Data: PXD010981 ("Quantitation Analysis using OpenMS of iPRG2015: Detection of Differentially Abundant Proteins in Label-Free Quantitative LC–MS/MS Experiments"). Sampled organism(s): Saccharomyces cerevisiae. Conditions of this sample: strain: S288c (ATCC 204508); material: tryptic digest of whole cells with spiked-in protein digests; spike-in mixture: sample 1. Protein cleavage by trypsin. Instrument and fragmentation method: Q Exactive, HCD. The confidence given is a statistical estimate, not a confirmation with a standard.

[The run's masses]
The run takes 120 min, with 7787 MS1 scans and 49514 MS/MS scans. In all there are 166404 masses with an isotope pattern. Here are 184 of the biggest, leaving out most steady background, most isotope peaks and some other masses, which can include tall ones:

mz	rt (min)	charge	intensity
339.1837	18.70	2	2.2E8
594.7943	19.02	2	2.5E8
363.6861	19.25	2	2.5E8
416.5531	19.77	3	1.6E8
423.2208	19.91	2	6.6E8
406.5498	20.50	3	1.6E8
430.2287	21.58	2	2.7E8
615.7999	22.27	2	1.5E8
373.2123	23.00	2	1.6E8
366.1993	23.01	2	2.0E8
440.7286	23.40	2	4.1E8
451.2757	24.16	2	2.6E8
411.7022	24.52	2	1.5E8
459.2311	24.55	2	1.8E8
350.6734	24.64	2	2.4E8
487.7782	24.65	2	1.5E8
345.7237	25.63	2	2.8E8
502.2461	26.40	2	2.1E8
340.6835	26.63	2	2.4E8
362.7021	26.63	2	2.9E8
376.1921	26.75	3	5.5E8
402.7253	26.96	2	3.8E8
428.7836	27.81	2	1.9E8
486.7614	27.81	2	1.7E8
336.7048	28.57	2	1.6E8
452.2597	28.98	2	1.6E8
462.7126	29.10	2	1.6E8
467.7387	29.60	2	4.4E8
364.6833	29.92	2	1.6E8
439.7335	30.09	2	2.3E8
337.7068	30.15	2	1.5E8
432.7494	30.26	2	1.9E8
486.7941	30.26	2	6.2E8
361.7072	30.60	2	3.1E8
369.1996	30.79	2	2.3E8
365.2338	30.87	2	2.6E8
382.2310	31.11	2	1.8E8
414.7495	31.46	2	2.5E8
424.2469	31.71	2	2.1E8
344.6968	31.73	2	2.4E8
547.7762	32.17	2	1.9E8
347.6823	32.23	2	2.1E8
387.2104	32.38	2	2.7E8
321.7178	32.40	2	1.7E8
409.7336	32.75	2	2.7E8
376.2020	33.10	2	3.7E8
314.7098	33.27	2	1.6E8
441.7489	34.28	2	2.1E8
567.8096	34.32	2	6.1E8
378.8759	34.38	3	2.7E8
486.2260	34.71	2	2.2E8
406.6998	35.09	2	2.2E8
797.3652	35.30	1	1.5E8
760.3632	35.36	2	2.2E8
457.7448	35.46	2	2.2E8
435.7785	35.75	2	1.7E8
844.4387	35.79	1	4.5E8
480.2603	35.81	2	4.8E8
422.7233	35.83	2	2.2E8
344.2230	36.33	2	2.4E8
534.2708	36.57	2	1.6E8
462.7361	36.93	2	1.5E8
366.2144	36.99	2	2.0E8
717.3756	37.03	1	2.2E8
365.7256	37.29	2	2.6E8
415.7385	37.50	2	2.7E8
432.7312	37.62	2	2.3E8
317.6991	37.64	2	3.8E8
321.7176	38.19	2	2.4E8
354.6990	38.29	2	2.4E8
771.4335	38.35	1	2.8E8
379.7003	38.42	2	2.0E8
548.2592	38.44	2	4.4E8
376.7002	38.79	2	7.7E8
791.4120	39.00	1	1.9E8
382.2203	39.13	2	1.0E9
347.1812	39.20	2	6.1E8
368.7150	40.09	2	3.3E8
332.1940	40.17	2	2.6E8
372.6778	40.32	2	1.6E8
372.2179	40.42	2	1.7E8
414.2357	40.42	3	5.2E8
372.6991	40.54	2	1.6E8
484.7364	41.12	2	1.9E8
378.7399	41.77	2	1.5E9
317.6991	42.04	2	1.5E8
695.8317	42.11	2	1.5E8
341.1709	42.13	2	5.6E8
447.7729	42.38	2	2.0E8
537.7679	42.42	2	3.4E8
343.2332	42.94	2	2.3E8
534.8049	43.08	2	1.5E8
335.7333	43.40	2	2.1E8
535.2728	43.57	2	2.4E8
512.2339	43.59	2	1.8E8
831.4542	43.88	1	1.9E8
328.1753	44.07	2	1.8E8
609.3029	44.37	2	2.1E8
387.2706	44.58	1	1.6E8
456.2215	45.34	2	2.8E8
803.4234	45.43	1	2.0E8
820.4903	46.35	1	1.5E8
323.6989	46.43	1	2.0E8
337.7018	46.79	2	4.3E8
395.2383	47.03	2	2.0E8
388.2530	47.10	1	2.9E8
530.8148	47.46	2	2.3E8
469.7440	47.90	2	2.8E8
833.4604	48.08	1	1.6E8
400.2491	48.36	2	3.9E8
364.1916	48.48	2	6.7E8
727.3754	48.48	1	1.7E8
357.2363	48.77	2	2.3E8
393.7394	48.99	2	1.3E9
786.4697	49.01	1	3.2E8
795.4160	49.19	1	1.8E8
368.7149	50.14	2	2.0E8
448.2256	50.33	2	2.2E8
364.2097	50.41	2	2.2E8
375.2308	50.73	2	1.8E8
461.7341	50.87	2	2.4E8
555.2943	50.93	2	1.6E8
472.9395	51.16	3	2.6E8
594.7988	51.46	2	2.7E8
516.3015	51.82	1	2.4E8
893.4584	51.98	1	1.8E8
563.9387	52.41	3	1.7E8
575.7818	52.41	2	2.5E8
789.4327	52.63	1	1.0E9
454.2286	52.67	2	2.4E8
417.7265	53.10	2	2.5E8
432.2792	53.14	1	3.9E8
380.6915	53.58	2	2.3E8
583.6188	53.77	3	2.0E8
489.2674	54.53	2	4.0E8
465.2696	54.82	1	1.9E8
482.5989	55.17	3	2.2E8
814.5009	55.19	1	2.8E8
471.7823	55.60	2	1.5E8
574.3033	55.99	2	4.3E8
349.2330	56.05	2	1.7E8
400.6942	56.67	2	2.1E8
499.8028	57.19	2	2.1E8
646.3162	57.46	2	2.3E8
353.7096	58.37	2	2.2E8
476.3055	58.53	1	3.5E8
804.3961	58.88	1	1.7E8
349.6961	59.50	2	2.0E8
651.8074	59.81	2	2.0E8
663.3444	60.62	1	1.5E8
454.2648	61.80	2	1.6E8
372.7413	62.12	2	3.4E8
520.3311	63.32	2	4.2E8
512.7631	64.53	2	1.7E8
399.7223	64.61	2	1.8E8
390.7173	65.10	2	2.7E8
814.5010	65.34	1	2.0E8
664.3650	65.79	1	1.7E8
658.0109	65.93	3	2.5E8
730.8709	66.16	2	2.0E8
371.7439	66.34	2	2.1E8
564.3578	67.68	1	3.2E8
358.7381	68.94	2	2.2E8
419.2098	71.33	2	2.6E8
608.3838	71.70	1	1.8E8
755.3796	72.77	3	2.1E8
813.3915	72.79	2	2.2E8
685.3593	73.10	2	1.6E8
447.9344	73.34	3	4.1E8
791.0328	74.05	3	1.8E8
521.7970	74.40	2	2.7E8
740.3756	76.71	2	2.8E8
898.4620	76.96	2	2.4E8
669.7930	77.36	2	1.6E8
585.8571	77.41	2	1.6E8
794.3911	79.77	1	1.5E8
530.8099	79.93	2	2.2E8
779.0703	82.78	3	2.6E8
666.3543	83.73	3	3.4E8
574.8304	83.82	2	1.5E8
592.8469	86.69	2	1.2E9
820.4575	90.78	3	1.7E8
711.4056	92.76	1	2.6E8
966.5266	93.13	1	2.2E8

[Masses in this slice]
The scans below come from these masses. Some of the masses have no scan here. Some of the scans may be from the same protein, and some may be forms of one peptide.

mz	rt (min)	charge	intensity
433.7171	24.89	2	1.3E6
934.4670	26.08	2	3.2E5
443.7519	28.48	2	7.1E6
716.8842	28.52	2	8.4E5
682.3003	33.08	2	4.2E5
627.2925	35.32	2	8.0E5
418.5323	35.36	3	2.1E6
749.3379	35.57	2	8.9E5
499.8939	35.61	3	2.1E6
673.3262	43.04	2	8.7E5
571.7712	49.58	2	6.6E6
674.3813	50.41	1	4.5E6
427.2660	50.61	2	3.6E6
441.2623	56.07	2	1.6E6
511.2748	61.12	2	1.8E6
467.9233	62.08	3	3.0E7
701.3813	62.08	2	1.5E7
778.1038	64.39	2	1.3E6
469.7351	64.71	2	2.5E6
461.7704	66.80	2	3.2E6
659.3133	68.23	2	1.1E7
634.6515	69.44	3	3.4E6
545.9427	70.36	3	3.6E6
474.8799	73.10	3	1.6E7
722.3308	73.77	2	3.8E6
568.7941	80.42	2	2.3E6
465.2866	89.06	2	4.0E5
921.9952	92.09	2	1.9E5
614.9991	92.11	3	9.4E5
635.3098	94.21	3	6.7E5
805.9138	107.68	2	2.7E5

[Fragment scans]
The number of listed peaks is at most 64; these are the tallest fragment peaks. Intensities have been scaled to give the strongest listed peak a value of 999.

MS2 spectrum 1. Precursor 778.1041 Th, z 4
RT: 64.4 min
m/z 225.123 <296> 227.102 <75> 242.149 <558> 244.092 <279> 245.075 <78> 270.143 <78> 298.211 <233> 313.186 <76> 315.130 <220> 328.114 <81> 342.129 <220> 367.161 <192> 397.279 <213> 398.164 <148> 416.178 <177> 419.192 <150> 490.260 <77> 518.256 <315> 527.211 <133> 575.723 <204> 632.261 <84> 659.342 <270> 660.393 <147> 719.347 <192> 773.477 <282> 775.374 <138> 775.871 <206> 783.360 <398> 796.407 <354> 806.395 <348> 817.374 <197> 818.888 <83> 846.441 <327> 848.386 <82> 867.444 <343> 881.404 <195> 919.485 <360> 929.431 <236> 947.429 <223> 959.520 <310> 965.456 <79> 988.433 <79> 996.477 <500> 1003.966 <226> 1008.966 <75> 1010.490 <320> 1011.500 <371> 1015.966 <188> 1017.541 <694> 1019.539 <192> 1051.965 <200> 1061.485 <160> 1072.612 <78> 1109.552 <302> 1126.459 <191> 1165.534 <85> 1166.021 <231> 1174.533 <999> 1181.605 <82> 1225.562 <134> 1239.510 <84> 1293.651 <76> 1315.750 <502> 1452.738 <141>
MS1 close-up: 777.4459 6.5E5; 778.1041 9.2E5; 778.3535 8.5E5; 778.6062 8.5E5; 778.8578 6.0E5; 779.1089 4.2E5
Possible identities: no reliable match

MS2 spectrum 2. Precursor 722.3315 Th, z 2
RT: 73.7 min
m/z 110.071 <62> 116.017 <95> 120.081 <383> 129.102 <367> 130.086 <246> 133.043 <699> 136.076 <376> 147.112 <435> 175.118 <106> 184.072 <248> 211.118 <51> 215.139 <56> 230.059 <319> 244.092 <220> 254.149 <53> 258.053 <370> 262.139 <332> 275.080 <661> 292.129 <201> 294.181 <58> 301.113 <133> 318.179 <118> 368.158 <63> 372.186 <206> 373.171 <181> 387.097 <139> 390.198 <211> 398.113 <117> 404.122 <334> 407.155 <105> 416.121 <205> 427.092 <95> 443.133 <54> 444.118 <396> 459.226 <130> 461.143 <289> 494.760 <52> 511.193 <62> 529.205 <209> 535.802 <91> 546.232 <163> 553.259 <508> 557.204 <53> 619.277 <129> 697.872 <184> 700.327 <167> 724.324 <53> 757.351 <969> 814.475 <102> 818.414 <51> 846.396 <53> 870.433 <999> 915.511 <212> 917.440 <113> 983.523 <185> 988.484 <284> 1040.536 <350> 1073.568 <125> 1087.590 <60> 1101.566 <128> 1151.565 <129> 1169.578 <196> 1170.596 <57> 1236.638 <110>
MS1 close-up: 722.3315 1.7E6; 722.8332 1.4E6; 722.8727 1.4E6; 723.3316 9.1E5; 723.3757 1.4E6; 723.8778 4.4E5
Possible identities:
  C[+57.0215]NEGILGFYQDK	near certain
From: Guanine nucleotide exchange factor SRM1 (SRM1, P21827)
Peaks accounted for:
870.433 → y7+
757.351 → y6+
133.043 → a1+
275.080 → b2+
553.259 → y4+
147.112 → y1+
444.118 → b4-NH3+
120.081 → F immonium
136.076 → Y immonium
258.053 → b2-NH3+
129.102 → y1-H2O+
1040.536 → y9+
404.122 → b3+
262.139 → y2+
461.143 → b4+
130.086 → y1-NH3+
244.092 → int NE
390.198 → y3+
372.186 → y3-H2O+
292.129 → int YQ
1169.578 → y10+
983.523 → y8+
373.171 → y3-NH3+
700.327 → y5+
387.097 → b3-NH3+
301.113 → int NEG
1151.565 → y10-H2O+
318.179 → int LGF
407.155 → int YQD
368.158 → int GFY
443.133 → b4-H2O+
557.204 → b5-NH3+

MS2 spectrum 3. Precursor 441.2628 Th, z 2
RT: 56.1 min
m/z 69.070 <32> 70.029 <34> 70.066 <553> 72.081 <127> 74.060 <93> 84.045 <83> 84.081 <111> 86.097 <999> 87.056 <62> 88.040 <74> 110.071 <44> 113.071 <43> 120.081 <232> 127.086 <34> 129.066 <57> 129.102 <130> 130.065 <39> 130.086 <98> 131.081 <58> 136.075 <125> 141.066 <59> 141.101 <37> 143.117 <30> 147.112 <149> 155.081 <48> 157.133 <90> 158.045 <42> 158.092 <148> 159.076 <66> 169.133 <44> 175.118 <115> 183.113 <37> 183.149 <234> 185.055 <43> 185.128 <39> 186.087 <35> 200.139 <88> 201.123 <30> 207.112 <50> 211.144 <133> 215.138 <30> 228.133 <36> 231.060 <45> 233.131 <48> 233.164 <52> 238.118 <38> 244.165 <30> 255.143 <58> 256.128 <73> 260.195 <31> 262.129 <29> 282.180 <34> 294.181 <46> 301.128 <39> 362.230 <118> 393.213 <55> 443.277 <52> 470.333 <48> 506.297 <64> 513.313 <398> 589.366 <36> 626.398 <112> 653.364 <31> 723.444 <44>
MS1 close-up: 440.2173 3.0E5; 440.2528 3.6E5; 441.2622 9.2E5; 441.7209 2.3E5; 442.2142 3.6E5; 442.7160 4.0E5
Possible identities:
  TGPLAGLPR	near certain
From: Peroxisomal protein 2 (PXP2, P47148)
Peaks accounted for:
86.097 → L/I immonium
70.066 → P immonium
513.313 → y5+
183.149 → int PL-CO
158.092 → y1-NH3+
211.144 → int PL
362.230 → y7++
175.118 → y1+
626.398 → y6+
74.060 → a1+
157.133 → int LA-CO
256.128 → b3+
159.076 → b2+
141.066 → b2-H2O+
255.143 → y2-NH3+
131.081 → a2+
129.066 → int AG
155.081 → int GP
723.444 → y7+
185.128 → int LA
238.118 → b3-H2O+
228.133 → a3+
282.180 → int PLA
127.086 → int GP-CO

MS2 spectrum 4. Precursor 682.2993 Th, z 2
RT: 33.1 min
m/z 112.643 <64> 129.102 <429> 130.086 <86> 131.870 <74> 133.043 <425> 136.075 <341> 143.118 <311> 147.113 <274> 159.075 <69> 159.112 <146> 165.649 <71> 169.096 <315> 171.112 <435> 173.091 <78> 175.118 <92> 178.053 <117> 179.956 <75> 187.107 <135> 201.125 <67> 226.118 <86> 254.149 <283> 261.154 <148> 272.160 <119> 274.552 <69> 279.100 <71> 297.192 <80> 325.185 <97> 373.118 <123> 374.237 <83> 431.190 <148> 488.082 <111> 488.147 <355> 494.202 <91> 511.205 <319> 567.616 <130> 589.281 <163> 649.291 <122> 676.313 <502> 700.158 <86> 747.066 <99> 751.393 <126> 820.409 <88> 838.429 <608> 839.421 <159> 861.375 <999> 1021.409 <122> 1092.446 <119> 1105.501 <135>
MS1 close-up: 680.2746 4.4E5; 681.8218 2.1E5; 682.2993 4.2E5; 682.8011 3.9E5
Possible identities:
  VATAC[+57.0215]PDC[+57.0215]DINK	near certain
From: Negative regulator of sporulation MDS3 (MDS3, P53094)
Peaks accounted for:
861.375 → y7+
171.112 → b2+
129.102 → y1-H2O+
133.043 → C(cam) immonium
511.205 → y8++
143.118 → a2+
254.149 → b3-H2O+
147.113 → y1+
431.190 → y7++
261.154 → y2+
373.118 → int C[+57.0215]PD
649.291 → y5+
1021.409 → y8+
272.160 → b3+
1092.446 → y9+
325.185 → b4-H2O+
130.086 → y1-NH3+
374.237 → y3+

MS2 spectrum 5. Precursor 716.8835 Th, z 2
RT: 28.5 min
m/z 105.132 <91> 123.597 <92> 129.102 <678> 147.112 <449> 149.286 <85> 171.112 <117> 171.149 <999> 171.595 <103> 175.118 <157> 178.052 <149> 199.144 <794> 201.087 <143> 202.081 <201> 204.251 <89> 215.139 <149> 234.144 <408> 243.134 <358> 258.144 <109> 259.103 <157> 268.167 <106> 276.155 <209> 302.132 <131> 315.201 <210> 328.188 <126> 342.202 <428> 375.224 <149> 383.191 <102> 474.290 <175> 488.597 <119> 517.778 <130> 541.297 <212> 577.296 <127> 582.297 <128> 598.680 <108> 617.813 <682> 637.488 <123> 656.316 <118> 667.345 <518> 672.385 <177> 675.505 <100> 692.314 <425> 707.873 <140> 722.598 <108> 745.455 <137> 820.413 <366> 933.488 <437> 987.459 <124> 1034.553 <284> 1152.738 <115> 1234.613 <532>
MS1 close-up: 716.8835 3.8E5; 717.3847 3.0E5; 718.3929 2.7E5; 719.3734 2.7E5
Possible identities:
  VVAETLKDNTQSK	near certain
From: Transcription initiation factor IIA subunit 2 (TOA2, P32774)
Peaks accounted for:
171.149 → a2+
199.144 → b2+
617.813 → y11++
129.102 → y1-H2O+
1234.613 → y11+
667.345 → y12++
147.112 → y1+
933.488 → y8+
692.314 → y6+
234.144 → y2+
820.413 → y7+
1034.553 → y9+
215.139 → int TL
201.087 → int AE
707.873 → prec-H2O++
302.132 → int AET
517.778 → y9++
582.297 → y10++
577.296 → y5+
171.112 → int VA

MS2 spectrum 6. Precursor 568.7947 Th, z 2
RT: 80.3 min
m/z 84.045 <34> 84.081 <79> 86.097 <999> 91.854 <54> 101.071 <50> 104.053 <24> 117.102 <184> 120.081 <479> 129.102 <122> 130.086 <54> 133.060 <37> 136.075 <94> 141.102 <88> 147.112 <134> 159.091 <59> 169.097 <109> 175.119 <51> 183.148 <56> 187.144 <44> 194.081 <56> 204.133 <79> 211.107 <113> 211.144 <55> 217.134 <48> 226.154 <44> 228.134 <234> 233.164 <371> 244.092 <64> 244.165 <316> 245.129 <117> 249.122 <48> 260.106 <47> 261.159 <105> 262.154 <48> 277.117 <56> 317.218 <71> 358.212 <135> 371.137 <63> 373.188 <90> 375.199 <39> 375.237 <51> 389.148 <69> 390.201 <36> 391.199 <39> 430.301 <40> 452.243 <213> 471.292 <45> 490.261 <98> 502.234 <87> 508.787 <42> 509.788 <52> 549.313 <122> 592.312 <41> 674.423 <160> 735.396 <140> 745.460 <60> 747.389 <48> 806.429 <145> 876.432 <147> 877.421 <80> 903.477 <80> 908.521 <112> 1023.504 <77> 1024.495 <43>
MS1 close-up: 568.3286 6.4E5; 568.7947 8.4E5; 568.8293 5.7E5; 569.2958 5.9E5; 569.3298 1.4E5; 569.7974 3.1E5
Possible identities:
  IFEMQLMPK	near certain
From: 20S rRNA accumulation protein 4 (TSR4, P25040)
Peaks accounted for:
86.097 → L/I immonium
120.081 → F immonium
233.164 → a2+
244.165 → y2+
876.432 → y7+
147.112 → y1+
129.102 → y1-H2O+
261.159 → b2+
373.188 → int MQL
502.234 → int EMQL
84.081 → K-NH3 immonium
1023.504 → y8+
389.148 → int EMQ
371.137 → int EMQ-H2O
277.117 → int FE
130.086 → y1-NH3+
101.071 → Q immonium
747.389 → y6+
249.122 → int FE-CO
260.106 → int MQ
226.154 → y2-H2O+
390.201 → b3+
84.045 → E-H2O immonium
104.053 → M immonium

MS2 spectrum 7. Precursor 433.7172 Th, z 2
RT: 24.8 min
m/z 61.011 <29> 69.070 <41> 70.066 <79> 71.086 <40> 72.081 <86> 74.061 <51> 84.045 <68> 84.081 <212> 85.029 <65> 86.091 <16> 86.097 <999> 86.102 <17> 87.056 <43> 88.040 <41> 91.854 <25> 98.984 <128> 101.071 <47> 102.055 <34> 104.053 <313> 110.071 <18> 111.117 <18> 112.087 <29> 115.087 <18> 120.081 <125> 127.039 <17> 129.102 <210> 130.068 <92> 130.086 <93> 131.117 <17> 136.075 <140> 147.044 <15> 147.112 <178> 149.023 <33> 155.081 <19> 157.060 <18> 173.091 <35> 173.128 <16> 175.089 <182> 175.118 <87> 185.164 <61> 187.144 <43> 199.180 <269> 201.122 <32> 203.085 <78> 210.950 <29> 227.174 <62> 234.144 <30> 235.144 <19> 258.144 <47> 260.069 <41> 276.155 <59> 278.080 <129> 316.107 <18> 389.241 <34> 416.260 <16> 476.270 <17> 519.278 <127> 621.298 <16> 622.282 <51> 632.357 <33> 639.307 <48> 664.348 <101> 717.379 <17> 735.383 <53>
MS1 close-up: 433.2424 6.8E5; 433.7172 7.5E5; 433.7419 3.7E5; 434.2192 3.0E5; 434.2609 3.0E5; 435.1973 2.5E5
Possible identities:
  MASTSLEK	near certain
From: 20S rRNA accumulation protein 4 (TSR4, P25040)
Peaks accounted for:
86.097 → L/I immonium
104.053 → M immonium
84.081 → K-NH3 immonium
129.102 → y1-H2O+
175.089 → a2+
147.112 → y1+
664.348 → y6+
130.086 → y1-NH3+
203.085 → b2+
84.045 → E-H2O immonium
276.155 → y2+
735.383 → y7+
74.061 → T immonium
258.144 → y2-H2O+
102.055 → E immonium
389.241 → y3+
201.122 → int SL
476.270 → y4+
717.379 → y7-H2O+
173.128 → int SL-CO

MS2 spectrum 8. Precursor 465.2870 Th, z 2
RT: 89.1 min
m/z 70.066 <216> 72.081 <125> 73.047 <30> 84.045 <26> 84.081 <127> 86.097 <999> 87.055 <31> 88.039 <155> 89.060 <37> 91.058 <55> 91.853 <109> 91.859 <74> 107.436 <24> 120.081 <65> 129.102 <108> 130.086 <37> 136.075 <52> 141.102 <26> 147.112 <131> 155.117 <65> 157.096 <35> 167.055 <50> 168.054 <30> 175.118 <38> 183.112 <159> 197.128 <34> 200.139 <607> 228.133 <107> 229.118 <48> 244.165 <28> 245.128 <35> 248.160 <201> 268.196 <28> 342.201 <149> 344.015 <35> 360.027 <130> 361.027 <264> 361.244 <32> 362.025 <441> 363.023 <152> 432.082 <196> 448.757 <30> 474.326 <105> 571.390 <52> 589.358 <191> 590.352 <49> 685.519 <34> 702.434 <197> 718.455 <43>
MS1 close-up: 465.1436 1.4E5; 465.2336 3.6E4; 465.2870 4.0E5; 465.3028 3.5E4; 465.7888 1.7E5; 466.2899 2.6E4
Possible identities:
  NLIDLLTK	very likely
From: Helicase SWR1 (SWR1, Q05471)
Peaks accounted for:
86.097 → L/I immonium
200.139 → a2+
248.160 → y2+
702.434 → y6+
589.358 → y5+
88.039 → D immonium
342.201 → int LID
147.112 → y1+
84.081 → K-NH3 immonium
129.102 → y1-H2O+
228.133 → b2+
474.326 → y4+
229.118 → int ID
130.086 → y1-NH3+
361.244 → y3+
87.055 → a1+

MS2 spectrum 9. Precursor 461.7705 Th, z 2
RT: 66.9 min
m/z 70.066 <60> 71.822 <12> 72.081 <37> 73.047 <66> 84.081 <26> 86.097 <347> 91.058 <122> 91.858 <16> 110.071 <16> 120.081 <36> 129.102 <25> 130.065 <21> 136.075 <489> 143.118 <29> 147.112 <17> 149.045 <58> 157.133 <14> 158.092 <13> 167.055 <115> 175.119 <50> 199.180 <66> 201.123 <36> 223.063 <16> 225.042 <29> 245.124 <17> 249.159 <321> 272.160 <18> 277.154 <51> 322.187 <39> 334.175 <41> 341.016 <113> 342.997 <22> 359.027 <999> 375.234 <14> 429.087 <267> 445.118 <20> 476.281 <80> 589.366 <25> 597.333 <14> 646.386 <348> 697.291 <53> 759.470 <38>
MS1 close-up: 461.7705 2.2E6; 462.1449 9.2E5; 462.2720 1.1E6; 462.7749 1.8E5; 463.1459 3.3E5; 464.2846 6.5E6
Possible identities:
  YLGITLSR	near certain
From: CTP synthase 2 (URA8, P38627)
Peaks accounted for:
136.075 → Y immonium
646.386 → y6+
86.097 → L/I immonium
249.159 → a2+
476.281 → y4+
277.154 → b2+
175.119 → y1+
334.175 → b3+
759.470 → y7+
201.123 → int LS
589.366 → y5+
272.160 → int GIT
245.124 → y2-NH3+
375.234 → y3+
158.092 → y1-NH3+

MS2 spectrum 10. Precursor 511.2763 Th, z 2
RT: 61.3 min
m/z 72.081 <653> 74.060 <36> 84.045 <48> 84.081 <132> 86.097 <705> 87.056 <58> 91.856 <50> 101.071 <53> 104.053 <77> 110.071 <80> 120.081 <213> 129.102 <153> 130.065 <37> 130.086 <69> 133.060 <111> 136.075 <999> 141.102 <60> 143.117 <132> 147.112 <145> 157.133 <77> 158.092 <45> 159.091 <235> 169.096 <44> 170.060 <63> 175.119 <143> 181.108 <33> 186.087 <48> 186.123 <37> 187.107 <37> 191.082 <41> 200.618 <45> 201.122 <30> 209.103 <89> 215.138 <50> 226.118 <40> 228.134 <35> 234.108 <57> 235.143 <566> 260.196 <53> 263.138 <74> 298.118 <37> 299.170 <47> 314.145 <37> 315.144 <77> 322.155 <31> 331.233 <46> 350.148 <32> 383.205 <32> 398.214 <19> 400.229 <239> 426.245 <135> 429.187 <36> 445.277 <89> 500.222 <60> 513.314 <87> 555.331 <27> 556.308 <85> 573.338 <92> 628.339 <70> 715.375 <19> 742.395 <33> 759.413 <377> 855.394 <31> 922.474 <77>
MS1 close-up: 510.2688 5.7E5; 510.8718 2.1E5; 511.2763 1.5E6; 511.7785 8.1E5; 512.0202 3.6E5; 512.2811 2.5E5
Possible identities:
  VYWQNALK	near certain
From: Glucosidase 2 subunit alpha (ROT2, P38138)
Peaks accounted for:
136.075 → Y immonium
86.097 → L/I immonium
72.081 → V immonium
235.143 → a2+
759.413 → y6+
159.091 → W immonium
129.102 → y1-H2O+
147.112 → y1+
84.081 → K-NH3 immonium
573.338 → y5+
445.277 → y4+
556.308 → y5-NH3+
315.144 → int WQ
922.474 → y7+
263.138 → b2+
130.086 → y1-NH3+
500.222 → int WQNA
87.056 → N immonium
101.071 → Q immonium
260.196 → y2+
186.087 → int NA
84.045 → Q-NH3 immonium
299.170 → int NAL
331.233 → y3+
158.092 → int NA-CO
314.145 → int QNA
429.187 → int WQN
350.148 → int YW
322.155 → int YW-CO

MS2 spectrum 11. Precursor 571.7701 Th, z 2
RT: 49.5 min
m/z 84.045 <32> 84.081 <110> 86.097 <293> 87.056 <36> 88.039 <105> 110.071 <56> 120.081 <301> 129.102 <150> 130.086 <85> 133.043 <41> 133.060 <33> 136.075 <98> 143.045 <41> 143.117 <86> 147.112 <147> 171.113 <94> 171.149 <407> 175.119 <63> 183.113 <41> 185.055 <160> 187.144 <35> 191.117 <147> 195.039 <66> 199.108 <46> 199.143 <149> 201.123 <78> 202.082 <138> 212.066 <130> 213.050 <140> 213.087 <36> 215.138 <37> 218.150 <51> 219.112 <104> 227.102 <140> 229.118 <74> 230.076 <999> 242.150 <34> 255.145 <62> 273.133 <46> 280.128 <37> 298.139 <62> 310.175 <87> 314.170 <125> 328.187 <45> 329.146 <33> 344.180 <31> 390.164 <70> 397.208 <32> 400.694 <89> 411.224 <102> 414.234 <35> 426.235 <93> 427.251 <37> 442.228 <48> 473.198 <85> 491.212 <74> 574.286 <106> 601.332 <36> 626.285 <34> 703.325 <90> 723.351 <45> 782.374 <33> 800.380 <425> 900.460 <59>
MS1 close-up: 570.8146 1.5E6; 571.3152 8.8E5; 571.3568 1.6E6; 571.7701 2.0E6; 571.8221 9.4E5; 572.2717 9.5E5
Possible identities:
  DNLPEYTYK	near certain
From: Guanine nucleotide exchange factor SRM1 (SRM1, P21827)
Peaks accounted for:
230.076 → b2+
800.380 → y6+
86.097 → L/I immonium
129.102 → y1-H2O+
147.112 → y1+
213.050 → b2-NH3+
227.102 → int PE
202.082 → a2+
212.066 → b2-H2O+
84.081 → K-NH3 immonium
574.286 → y4+
88.039 → a1+
411.224 → y3+
136.075 → Y immonium
703.325 → y5+
400.694 → y6++
310.175 → y2+
130.086 → y1-NH3+
491.212 → int PEYT
390.164 → int PEY
199.108 → int PE-CO
87.056 → N immonium
782.374 → y6-H2O+
84.045 → E-H2O immonium

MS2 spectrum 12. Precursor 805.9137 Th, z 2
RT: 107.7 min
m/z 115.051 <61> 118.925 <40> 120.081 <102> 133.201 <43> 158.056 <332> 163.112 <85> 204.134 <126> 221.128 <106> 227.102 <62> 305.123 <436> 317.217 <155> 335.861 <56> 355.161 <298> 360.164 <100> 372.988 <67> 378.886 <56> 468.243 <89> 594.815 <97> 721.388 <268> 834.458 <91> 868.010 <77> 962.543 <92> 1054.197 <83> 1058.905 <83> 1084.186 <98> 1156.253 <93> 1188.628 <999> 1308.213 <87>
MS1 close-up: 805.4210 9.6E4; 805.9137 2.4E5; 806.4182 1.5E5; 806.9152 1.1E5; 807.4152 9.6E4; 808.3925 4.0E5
Possible identities: none found

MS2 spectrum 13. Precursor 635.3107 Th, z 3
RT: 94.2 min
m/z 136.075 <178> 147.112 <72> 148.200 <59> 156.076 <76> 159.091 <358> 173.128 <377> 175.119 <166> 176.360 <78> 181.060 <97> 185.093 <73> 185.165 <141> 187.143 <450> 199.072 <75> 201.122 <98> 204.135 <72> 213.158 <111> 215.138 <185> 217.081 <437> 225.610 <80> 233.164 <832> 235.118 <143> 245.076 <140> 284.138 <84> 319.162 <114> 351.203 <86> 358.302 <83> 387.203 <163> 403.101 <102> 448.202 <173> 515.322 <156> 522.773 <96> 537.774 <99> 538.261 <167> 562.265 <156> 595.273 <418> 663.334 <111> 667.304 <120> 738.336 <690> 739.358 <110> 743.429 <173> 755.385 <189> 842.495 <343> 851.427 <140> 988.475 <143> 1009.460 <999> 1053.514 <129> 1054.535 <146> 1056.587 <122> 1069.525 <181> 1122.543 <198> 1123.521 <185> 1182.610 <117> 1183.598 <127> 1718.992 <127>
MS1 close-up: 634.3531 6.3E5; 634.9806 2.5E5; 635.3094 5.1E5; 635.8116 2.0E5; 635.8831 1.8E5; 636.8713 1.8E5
Possible identities:
  DELEPHLFAIAEEAYR selected as M+1	near certain
From: Myosin-4 (MYO4, P32492)
Peaks accounted for:
738.336 → y6+
217.081 → a2+
1069.525 → y9+
136.075 → Y immonium
538.261 → y4+
175.119 → y1+
245.076 → b2+
851.427 → y7+
667.304 → y5+
1182.610 → y10+

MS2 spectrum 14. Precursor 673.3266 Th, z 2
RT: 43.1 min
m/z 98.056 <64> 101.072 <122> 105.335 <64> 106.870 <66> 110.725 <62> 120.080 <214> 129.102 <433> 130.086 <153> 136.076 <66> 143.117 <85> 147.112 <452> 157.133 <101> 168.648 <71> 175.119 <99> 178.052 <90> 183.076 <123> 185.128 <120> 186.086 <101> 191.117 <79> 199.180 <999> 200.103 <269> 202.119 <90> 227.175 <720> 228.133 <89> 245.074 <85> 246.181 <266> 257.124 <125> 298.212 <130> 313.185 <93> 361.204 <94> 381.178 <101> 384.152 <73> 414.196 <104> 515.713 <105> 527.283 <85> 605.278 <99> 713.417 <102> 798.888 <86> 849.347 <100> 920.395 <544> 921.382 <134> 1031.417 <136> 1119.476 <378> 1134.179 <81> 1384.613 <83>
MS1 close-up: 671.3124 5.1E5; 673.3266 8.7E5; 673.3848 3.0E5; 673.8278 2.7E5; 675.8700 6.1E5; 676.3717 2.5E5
Possible identities:
  LLAQAEDEDDVK	near certain
From: Helicase SWR1 (SWR1, Q05471)
Peaks accounted for:
199.180 → a2+
227.175 → b2+
147.112 → y1+
129.102 → y1-H2O+
1119.476 → y10+
200.103 → int AQ
246.181 → y2+
130.086 → y1-NH3+
1031.417 → y9-NH3+
298.212 → b3+
101.072 → Q immonium
185.128 → int LA
515.713 → y9-H2O++
157.133 → int LA-CO
849.347 → y7+
605.278 → y5+
361.204 → y3+
313.185 → int LAQ
245.074 → int ED

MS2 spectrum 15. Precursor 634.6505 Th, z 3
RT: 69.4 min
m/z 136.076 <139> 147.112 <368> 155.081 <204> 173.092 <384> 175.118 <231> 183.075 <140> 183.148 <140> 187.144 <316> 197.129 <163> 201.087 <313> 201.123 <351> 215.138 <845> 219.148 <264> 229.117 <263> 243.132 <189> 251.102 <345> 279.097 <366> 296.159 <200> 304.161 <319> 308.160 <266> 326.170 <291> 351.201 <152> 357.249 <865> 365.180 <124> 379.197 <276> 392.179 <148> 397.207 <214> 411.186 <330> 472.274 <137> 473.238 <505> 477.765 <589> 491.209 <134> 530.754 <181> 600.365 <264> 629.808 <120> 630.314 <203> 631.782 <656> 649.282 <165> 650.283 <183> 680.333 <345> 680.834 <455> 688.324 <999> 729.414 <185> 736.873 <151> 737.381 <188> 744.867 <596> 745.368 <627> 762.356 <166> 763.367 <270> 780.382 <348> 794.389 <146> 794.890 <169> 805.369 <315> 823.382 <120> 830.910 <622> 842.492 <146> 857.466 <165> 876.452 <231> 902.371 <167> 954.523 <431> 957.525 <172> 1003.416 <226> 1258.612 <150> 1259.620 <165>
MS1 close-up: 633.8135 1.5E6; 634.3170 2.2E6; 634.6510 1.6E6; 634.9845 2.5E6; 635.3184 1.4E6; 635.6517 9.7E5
Possible identities:
  EALDLTGDEDLEKDPIK selected as M+1	near certain
From: 20S rRNA accumulation protein 4 (TSR4, P25040)
Peaks accounted for:
357.249 → y3+
680.834 → y12++ isotope
173.092 → a2+
147.112 → y1+
680.333 → y12++
411.186 → b4-H2O+
201.087 → b2+
326.170 → int DPI
600.365 → y5+
630.314 → y11++ isotope
296.159 → b3-H2O+
737.381 → y13++ isotope
729.414 → y6+
957.525 → y8+
794.890 → y14++ isotope
1259.620 → y11+ isotope
736.873 → y13++
1258.612 → y11+
842.492 → y7+
794.389 → y14++
183.075 → b2-H2O+
472.274 → y4+
629.808 → y11++

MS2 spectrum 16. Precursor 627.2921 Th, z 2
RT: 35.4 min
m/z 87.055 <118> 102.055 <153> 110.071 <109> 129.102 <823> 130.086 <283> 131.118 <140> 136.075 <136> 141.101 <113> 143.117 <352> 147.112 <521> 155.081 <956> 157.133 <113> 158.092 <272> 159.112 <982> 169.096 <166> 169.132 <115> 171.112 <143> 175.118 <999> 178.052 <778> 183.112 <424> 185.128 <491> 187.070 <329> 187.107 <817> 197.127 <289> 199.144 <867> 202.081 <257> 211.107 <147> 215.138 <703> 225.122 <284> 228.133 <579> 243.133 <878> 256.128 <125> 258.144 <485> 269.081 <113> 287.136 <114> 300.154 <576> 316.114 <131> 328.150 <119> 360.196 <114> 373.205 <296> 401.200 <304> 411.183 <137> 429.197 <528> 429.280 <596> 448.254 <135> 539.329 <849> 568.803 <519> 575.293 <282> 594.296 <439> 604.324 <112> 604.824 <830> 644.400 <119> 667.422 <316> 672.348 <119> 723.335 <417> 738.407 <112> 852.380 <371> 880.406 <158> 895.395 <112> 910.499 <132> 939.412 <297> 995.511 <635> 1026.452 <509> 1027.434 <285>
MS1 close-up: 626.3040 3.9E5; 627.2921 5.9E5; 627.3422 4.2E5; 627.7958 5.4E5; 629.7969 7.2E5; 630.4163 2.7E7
Possible identities:
  LNSSEESFNAR	near certain
From: Actin-regulating kinase 1 (ARK1, P53974)
Peaks accounted for:
175.118 → y1+
228.133 → b2+
1026.452 → y9+
594.296 → y5+
723.335 → y6+
852.380 → y7+
939.412 → y8+
158.092 → y1-NH3+
102.055 → E immonium
211.107 → b2-NH3+
87.055 → N immonium
360.196 → y3+

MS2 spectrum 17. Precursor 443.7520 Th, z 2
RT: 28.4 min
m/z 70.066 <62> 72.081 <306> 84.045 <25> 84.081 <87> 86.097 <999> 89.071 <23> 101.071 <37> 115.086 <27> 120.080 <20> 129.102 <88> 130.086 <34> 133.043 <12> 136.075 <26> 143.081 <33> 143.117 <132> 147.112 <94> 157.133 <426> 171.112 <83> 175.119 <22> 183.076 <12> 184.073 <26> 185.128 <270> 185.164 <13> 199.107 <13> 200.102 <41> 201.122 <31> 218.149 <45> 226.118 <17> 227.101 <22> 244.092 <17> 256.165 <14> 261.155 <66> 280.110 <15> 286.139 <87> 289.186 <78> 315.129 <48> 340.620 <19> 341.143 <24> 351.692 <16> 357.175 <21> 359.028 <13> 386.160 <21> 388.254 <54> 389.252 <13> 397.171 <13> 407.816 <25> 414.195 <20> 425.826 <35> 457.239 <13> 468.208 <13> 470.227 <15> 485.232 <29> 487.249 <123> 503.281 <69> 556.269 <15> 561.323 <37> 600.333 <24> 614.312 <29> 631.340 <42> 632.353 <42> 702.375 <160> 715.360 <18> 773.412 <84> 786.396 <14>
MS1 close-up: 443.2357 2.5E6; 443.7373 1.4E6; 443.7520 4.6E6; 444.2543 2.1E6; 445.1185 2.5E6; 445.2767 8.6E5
Possible identities:
  LAAQDVAAK	near certain
From: Small ribosomal subunit protein uS11A (RPS14A, P06367) (or a close relative)
Peaks accounted for:
86.097 → L/I immonium
157.133 → a2+
72.081 → V immonium
185.128 → b2+
702.375 → y7+
143.117 → int VA-CO
147.112 → y1+
129.102 → y1-H2O+
286.139 → int DVA
84.081 → K-NH3 immonium
773.412 → y8+
171.112 → int VA
289.186 → y3+
503.281 → y5+
388.254 → y4+
315.129 → int AQD
218.149 → y2+
631.340 → y6+
200.102 → int AQ
101.071 → Q immonium
130.086 → y1-NH3+
143.081 → int AA
201.122 → y2-NH3+
614.312 → y6-NH3+
115.086 → int AA-CO
84.045 → Q-NH3 immonium
357.175 → int DVAA
414.195 → int AQDV
244.092 → int QD
351.692 → y7++
256.165 → b3+

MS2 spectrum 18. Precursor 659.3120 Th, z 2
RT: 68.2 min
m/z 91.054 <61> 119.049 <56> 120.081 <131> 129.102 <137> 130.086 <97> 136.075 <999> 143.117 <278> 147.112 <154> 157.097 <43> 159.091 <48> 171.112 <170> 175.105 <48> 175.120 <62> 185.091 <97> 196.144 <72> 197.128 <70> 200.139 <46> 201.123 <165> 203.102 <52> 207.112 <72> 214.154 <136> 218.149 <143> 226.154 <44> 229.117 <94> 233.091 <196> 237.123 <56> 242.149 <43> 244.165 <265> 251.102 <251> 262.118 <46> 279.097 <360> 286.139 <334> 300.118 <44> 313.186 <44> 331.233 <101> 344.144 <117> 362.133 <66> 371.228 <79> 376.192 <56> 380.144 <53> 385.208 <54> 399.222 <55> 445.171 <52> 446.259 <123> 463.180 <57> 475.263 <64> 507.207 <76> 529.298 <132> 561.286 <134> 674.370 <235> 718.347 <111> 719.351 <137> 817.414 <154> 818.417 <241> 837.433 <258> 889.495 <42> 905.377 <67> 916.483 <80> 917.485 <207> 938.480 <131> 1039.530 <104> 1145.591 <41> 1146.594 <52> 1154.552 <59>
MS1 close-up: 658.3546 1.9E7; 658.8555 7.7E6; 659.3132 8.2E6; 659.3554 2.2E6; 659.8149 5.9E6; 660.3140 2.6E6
Possible identities:
  YDTTYLDDIAK	near certain
From: Repressible acid phosphatase (PHO5, P00635) (or a close relative)
Peaks accounted for:
136.075 → Y immonium
279.097 → b2+
837.433 → y7+
251.102 → a2+
674.370 → y6+
201.123 → y2-NH3+
147.112 → y1+
218.149 → y2+
129.102 → y1-H2O+
561.286 → y5+
938.480 → y8+
446.259 → y4+
344.144 → int LDD
1039.530 → y9+
331.233 → y3+
185.091 → int TT-H2O
130.086 → y1-NH3+
229.117 → int LD
507.207 → int YLDD
362.133 → b3-H2O+
1154.552 → y10+
463.180 → b4-H2O+
380.144 → b3+
203.102 → int TT
200.139 → y2-H2O+

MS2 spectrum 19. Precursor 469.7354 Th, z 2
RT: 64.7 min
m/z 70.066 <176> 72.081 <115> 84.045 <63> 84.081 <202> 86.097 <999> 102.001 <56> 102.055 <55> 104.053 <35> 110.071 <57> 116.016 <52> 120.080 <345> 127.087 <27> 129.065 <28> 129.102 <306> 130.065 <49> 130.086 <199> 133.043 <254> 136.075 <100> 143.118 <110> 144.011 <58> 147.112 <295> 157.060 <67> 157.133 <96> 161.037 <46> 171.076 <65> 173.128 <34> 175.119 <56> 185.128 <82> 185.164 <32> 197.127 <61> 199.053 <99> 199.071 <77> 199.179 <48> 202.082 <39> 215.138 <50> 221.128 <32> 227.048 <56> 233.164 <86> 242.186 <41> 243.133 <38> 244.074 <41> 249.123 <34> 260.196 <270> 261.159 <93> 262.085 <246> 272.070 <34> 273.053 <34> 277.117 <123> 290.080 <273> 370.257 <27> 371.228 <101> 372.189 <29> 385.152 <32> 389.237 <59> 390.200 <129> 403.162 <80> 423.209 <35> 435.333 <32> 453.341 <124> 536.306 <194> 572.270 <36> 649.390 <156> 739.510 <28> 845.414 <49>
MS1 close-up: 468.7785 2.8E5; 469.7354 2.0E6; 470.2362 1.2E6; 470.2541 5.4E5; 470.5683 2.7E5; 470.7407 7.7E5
Possible identities:
  C[+57.0215]EIFELK	near certain
From: CTP synthase 2 (URA8, P38627)
Peaks accounted for:
86.097 → L/I immonium
120.080 → F immonium
129.102 → y1-H2O+
147.112 → y1+
290.080 → b2+
260.196 → y2+
133.043 → a1+
262.085 → a2+
84.081 → K-NH3 immonium
130.086 → y1-NH3+
536.306 → y4+
649.390 → y5+
390.200 → int EIF
277.117 → int FE
371.228 → y3-H2O+
261.159 → int IF
233.164 → int IF-CO
403.162 → b3+
84.045 → E-H2O immonium
389.237 → y3+
102.055 → E immonium
215.138 → int EI-CO
242.186 → y2-H2O+
243.133 → int EI
249.123 → int FE-CO
272.070 → b2-H2O+
385.152 → b3-H2O+
372.189 → int EIF-H2O

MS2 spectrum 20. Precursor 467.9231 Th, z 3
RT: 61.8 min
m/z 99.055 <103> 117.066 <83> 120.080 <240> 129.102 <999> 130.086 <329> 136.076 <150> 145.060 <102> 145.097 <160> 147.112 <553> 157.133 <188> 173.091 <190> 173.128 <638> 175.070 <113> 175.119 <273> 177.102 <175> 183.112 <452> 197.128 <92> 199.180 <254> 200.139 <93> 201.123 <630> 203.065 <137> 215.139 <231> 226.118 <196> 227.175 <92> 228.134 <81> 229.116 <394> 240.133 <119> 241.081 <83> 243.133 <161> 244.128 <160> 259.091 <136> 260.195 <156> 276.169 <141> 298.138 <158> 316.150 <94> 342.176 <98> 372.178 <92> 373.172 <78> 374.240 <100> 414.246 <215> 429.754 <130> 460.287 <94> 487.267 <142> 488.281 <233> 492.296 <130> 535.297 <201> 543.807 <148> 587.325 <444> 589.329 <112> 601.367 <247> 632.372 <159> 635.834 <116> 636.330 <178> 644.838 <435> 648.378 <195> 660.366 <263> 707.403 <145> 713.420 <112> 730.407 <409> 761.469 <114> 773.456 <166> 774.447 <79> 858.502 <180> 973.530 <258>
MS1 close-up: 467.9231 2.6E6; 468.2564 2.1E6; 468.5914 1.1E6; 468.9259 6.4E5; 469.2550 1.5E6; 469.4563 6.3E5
Possible identities:
  LDSLDKEINNLK	near certain
From: Golgi to ER traffic protein 1 (GET1, P53192)
Peaks accounted for:
129.102 → y1-H2O+
201.123 → a2+
147.112 → y1+
587.325 → y10++
644.838 → y11++
730.407 → y6+
229.116 → b2+
130.086 → y1-NH3+
973.530 → y8+
601.367 → y5+
488.281 → y4+
215.139 → int EI-CO
535.297 → y9-NH3++
858.502 → y7+
636.330 → y11-NH3++
243.133 → int EI
244.128 → int DK
298.138 → b3-H2O+
260.195 → y2+
543.807 → y9++
487.267 → y8++
203.065 → int DS
429.754 → y7++
635.834 → y11-H2O++
175.070 → int DS-CO
374.240 → y3+
342.176 → int INN
316.150 → b3+
200.139 → int IN-CO
228.134 → int IN
373.172 → int DKE

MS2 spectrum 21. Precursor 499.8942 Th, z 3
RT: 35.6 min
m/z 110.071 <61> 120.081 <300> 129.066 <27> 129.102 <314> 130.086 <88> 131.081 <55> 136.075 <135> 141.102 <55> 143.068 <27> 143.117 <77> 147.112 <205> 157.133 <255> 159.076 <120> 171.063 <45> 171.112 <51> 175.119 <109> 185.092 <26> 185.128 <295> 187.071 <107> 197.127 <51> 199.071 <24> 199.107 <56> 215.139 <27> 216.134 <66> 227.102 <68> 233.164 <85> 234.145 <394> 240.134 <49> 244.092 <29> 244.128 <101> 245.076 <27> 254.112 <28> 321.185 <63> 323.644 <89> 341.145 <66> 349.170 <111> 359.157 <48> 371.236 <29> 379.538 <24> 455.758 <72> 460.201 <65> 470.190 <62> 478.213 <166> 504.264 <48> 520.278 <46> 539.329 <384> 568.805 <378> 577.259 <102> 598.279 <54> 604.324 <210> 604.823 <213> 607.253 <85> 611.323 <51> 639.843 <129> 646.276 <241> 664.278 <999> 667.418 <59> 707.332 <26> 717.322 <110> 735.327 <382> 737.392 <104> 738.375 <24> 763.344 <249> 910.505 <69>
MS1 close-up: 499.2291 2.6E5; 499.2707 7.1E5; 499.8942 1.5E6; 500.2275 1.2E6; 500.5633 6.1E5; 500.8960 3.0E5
Possible identities:
  KDGFESAVGEEDSK	near certain
From: RNA-binding protein SRO9 (SRO9, P25567)
Peaks accounted for:
664.278 → y6+
234.145 → y2+
735.327 → b7+
129.102 → y1-H2O+
120.081 → F immonium
763.344 → y7+
646.276 → b6-H2O+
147.112 → y1+
478.213 → y4+
159.076 → int SA
349.170 → y3+
717.322 → b7-H2O+
187.071 → int GE
577.259 → b5+
244.128 → b2+
323.644 → b6-H2O++
130.086 → y1-NH3+
607.253 → y5+
143.117 → int AV-CO
227.102 → b2-NH3+
216.134 → a2+
460.201 → y4-H2O+
131.081 → int SA-CO
171.112 → int AV
245.076 → int ED
707.332 → a7+

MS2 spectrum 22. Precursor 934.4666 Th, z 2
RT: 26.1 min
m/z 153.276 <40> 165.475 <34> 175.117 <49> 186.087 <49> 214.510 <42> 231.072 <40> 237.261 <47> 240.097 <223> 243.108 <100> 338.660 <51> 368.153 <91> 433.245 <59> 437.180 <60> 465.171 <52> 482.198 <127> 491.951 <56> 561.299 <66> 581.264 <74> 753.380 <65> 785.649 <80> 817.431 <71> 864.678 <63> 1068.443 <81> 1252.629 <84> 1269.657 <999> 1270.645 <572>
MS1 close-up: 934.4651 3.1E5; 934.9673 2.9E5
Possible identities:
  EQQNVPVQQQQQGQTK	very likely
From: OTU domain-containing protein 2 (OTU2, P38747)
Peaks accounted for:
1269.657 → y11+
240.097 → b2-H2O+
482.198 → b4-H2O+
243.108 → int QN
368.153 → b3-H2O+
1252.629 → y11-NH3+
581.264 → b5-H2O+
817.431 → y7+
561.299 → y5+
433.245 → y4+
186.087 → int QG

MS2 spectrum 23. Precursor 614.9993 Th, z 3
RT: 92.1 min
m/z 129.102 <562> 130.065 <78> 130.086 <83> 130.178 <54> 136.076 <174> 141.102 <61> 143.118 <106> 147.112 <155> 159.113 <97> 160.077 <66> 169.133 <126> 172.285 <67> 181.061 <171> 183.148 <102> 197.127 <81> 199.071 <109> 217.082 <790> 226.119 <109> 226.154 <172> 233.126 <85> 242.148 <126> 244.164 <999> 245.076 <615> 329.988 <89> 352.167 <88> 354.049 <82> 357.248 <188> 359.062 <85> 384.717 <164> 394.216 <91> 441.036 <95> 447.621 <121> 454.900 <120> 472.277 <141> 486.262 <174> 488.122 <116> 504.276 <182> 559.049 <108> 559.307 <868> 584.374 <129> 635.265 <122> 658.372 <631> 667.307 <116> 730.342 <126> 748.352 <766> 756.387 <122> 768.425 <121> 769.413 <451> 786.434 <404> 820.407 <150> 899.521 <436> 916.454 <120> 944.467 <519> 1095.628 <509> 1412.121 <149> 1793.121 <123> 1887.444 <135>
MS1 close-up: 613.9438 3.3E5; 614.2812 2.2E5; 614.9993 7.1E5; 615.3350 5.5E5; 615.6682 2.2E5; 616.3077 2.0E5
Possible identities:
  DEFDKLPVLQVSDLPK	near certain
From: Protein SAN1 (SAN1, P22470)
Peaks accounted for:
244.164 → y2+
559.307 → y5+
217.082 → a2+
748.352 → b6+
658.372 → y6+
245.076 → b2+
129.102 → y1-H2O+
944.467 → b8+
1095.628 → y10+
769.413 → y7-NH3+
899.521 → y8+
786.434 → y7+
357.248 → y3+
504.276 → int FDKL
226.154 → y2-H2O+
384.717 → y7-H2O++
147.112 → y1+
472.277 → y4+
169.133 → int PV-CO
730.342 → b6-H2O+
242.148 → int LQ
635.265 → b5+
768.425 → y7-H2O+
130.086 → y1-NH3+
197.127 → int PV

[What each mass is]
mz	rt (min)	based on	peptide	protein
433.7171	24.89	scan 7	MASTSLEK	TSR4
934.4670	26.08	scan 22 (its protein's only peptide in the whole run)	EQQNVPVQQQQQGQTK	OTU2 (rests on one peptide)
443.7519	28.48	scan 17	LAAQDVAAK	RPS14A (or a close relative)
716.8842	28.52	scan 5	VVAETLKDNTQSK	TOA2
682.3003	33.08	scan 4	VATAC[+57.0215]PDC[+57.0215]DINK	MDS3
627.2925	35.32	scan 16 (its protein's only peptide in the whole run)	LNSSEESFNAR	ARK1 (rests on one peptide)
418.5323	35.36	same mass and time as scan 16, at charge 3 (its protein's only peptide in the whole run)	LNSSEESFNAR	ARK1 (rests on one peptide)
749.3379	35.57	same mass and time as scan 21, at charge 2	KDGFESAVGEEDSK	SRO9
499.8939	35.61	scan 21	KDGFESAVGEEDSK	SRO9
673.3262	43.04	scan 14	LLAQAEDEDDVK	SWR1
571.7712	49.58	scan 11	DNLPEYTYK	SRM1
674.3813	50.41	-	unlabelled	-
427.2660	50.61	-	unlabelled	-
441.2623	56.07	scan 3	TGPLAGLPR	PXP2
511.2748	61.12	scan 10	VYWQNALK	ROT2
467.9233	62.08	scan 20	LDSLDKEINNLK	GET1
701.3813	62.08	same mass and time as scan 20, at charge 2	LDSLDKEINNLK	GET1
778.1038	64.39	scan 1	unlabelled	-
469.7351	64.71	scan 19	C[+57.0215]EIFELK	URA8
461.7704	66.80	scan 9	YLGITLSR	URA8
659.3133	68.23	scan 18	YDTTYLDDIAK	PHO5 (or a close relative)
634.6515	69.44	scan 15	EALDLTGDEDLEKDPIK selected as M+1	TSR4
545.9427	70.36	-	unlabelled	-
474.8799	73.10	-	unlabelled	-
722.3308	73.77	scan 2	C[+57.0215]NEGILGFYQDK	SRM1
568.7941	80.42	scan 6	IFEMQLMPK	TSR4
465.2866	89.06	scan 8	NLIDLLTK	SWR1
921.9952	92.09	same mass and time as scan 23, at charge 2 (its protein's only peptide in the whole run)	DEFDKLPVLQVSDLPK	SAN1 (rests on one peptide)
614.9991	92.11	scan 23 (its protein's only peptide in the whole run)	DEFDKLPVLQVSDLPK	SAN1 (rests on one peptide)
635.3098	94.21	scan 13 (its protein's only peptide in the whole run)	DELEPHLFAIAEEAYR selected as M+1	MYO4 (rests on one peptide)
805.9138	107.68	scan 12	unlabelled	-

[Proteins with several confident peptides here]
- Scans 2 and 11: 2 peptides of Guanine nucleotide exchange factor SRM1 (SRM1, P21827). These scans cover residues 194-205 and 367-375 of its 482 residues.
- Scans 6, 7 and 15: 3 peptides of 20S rRNA accumulation protein 4 (TSR4, P25040). These scans cover residues 147-154, 265-281 and 347-355 of its 408 residues.
- Scans 8 and 14: 2 peptides of Helicase SWR1 (SWR1, Q05471). These scans cover residues 1139-1146 and 1445-1456 of its 1514 residues.
- Scans 9 and 19: 2 peptides of CTP synthase 2 (URA8, P38627). These scans cover residues 77-84 and 520-526 of its 578 residues.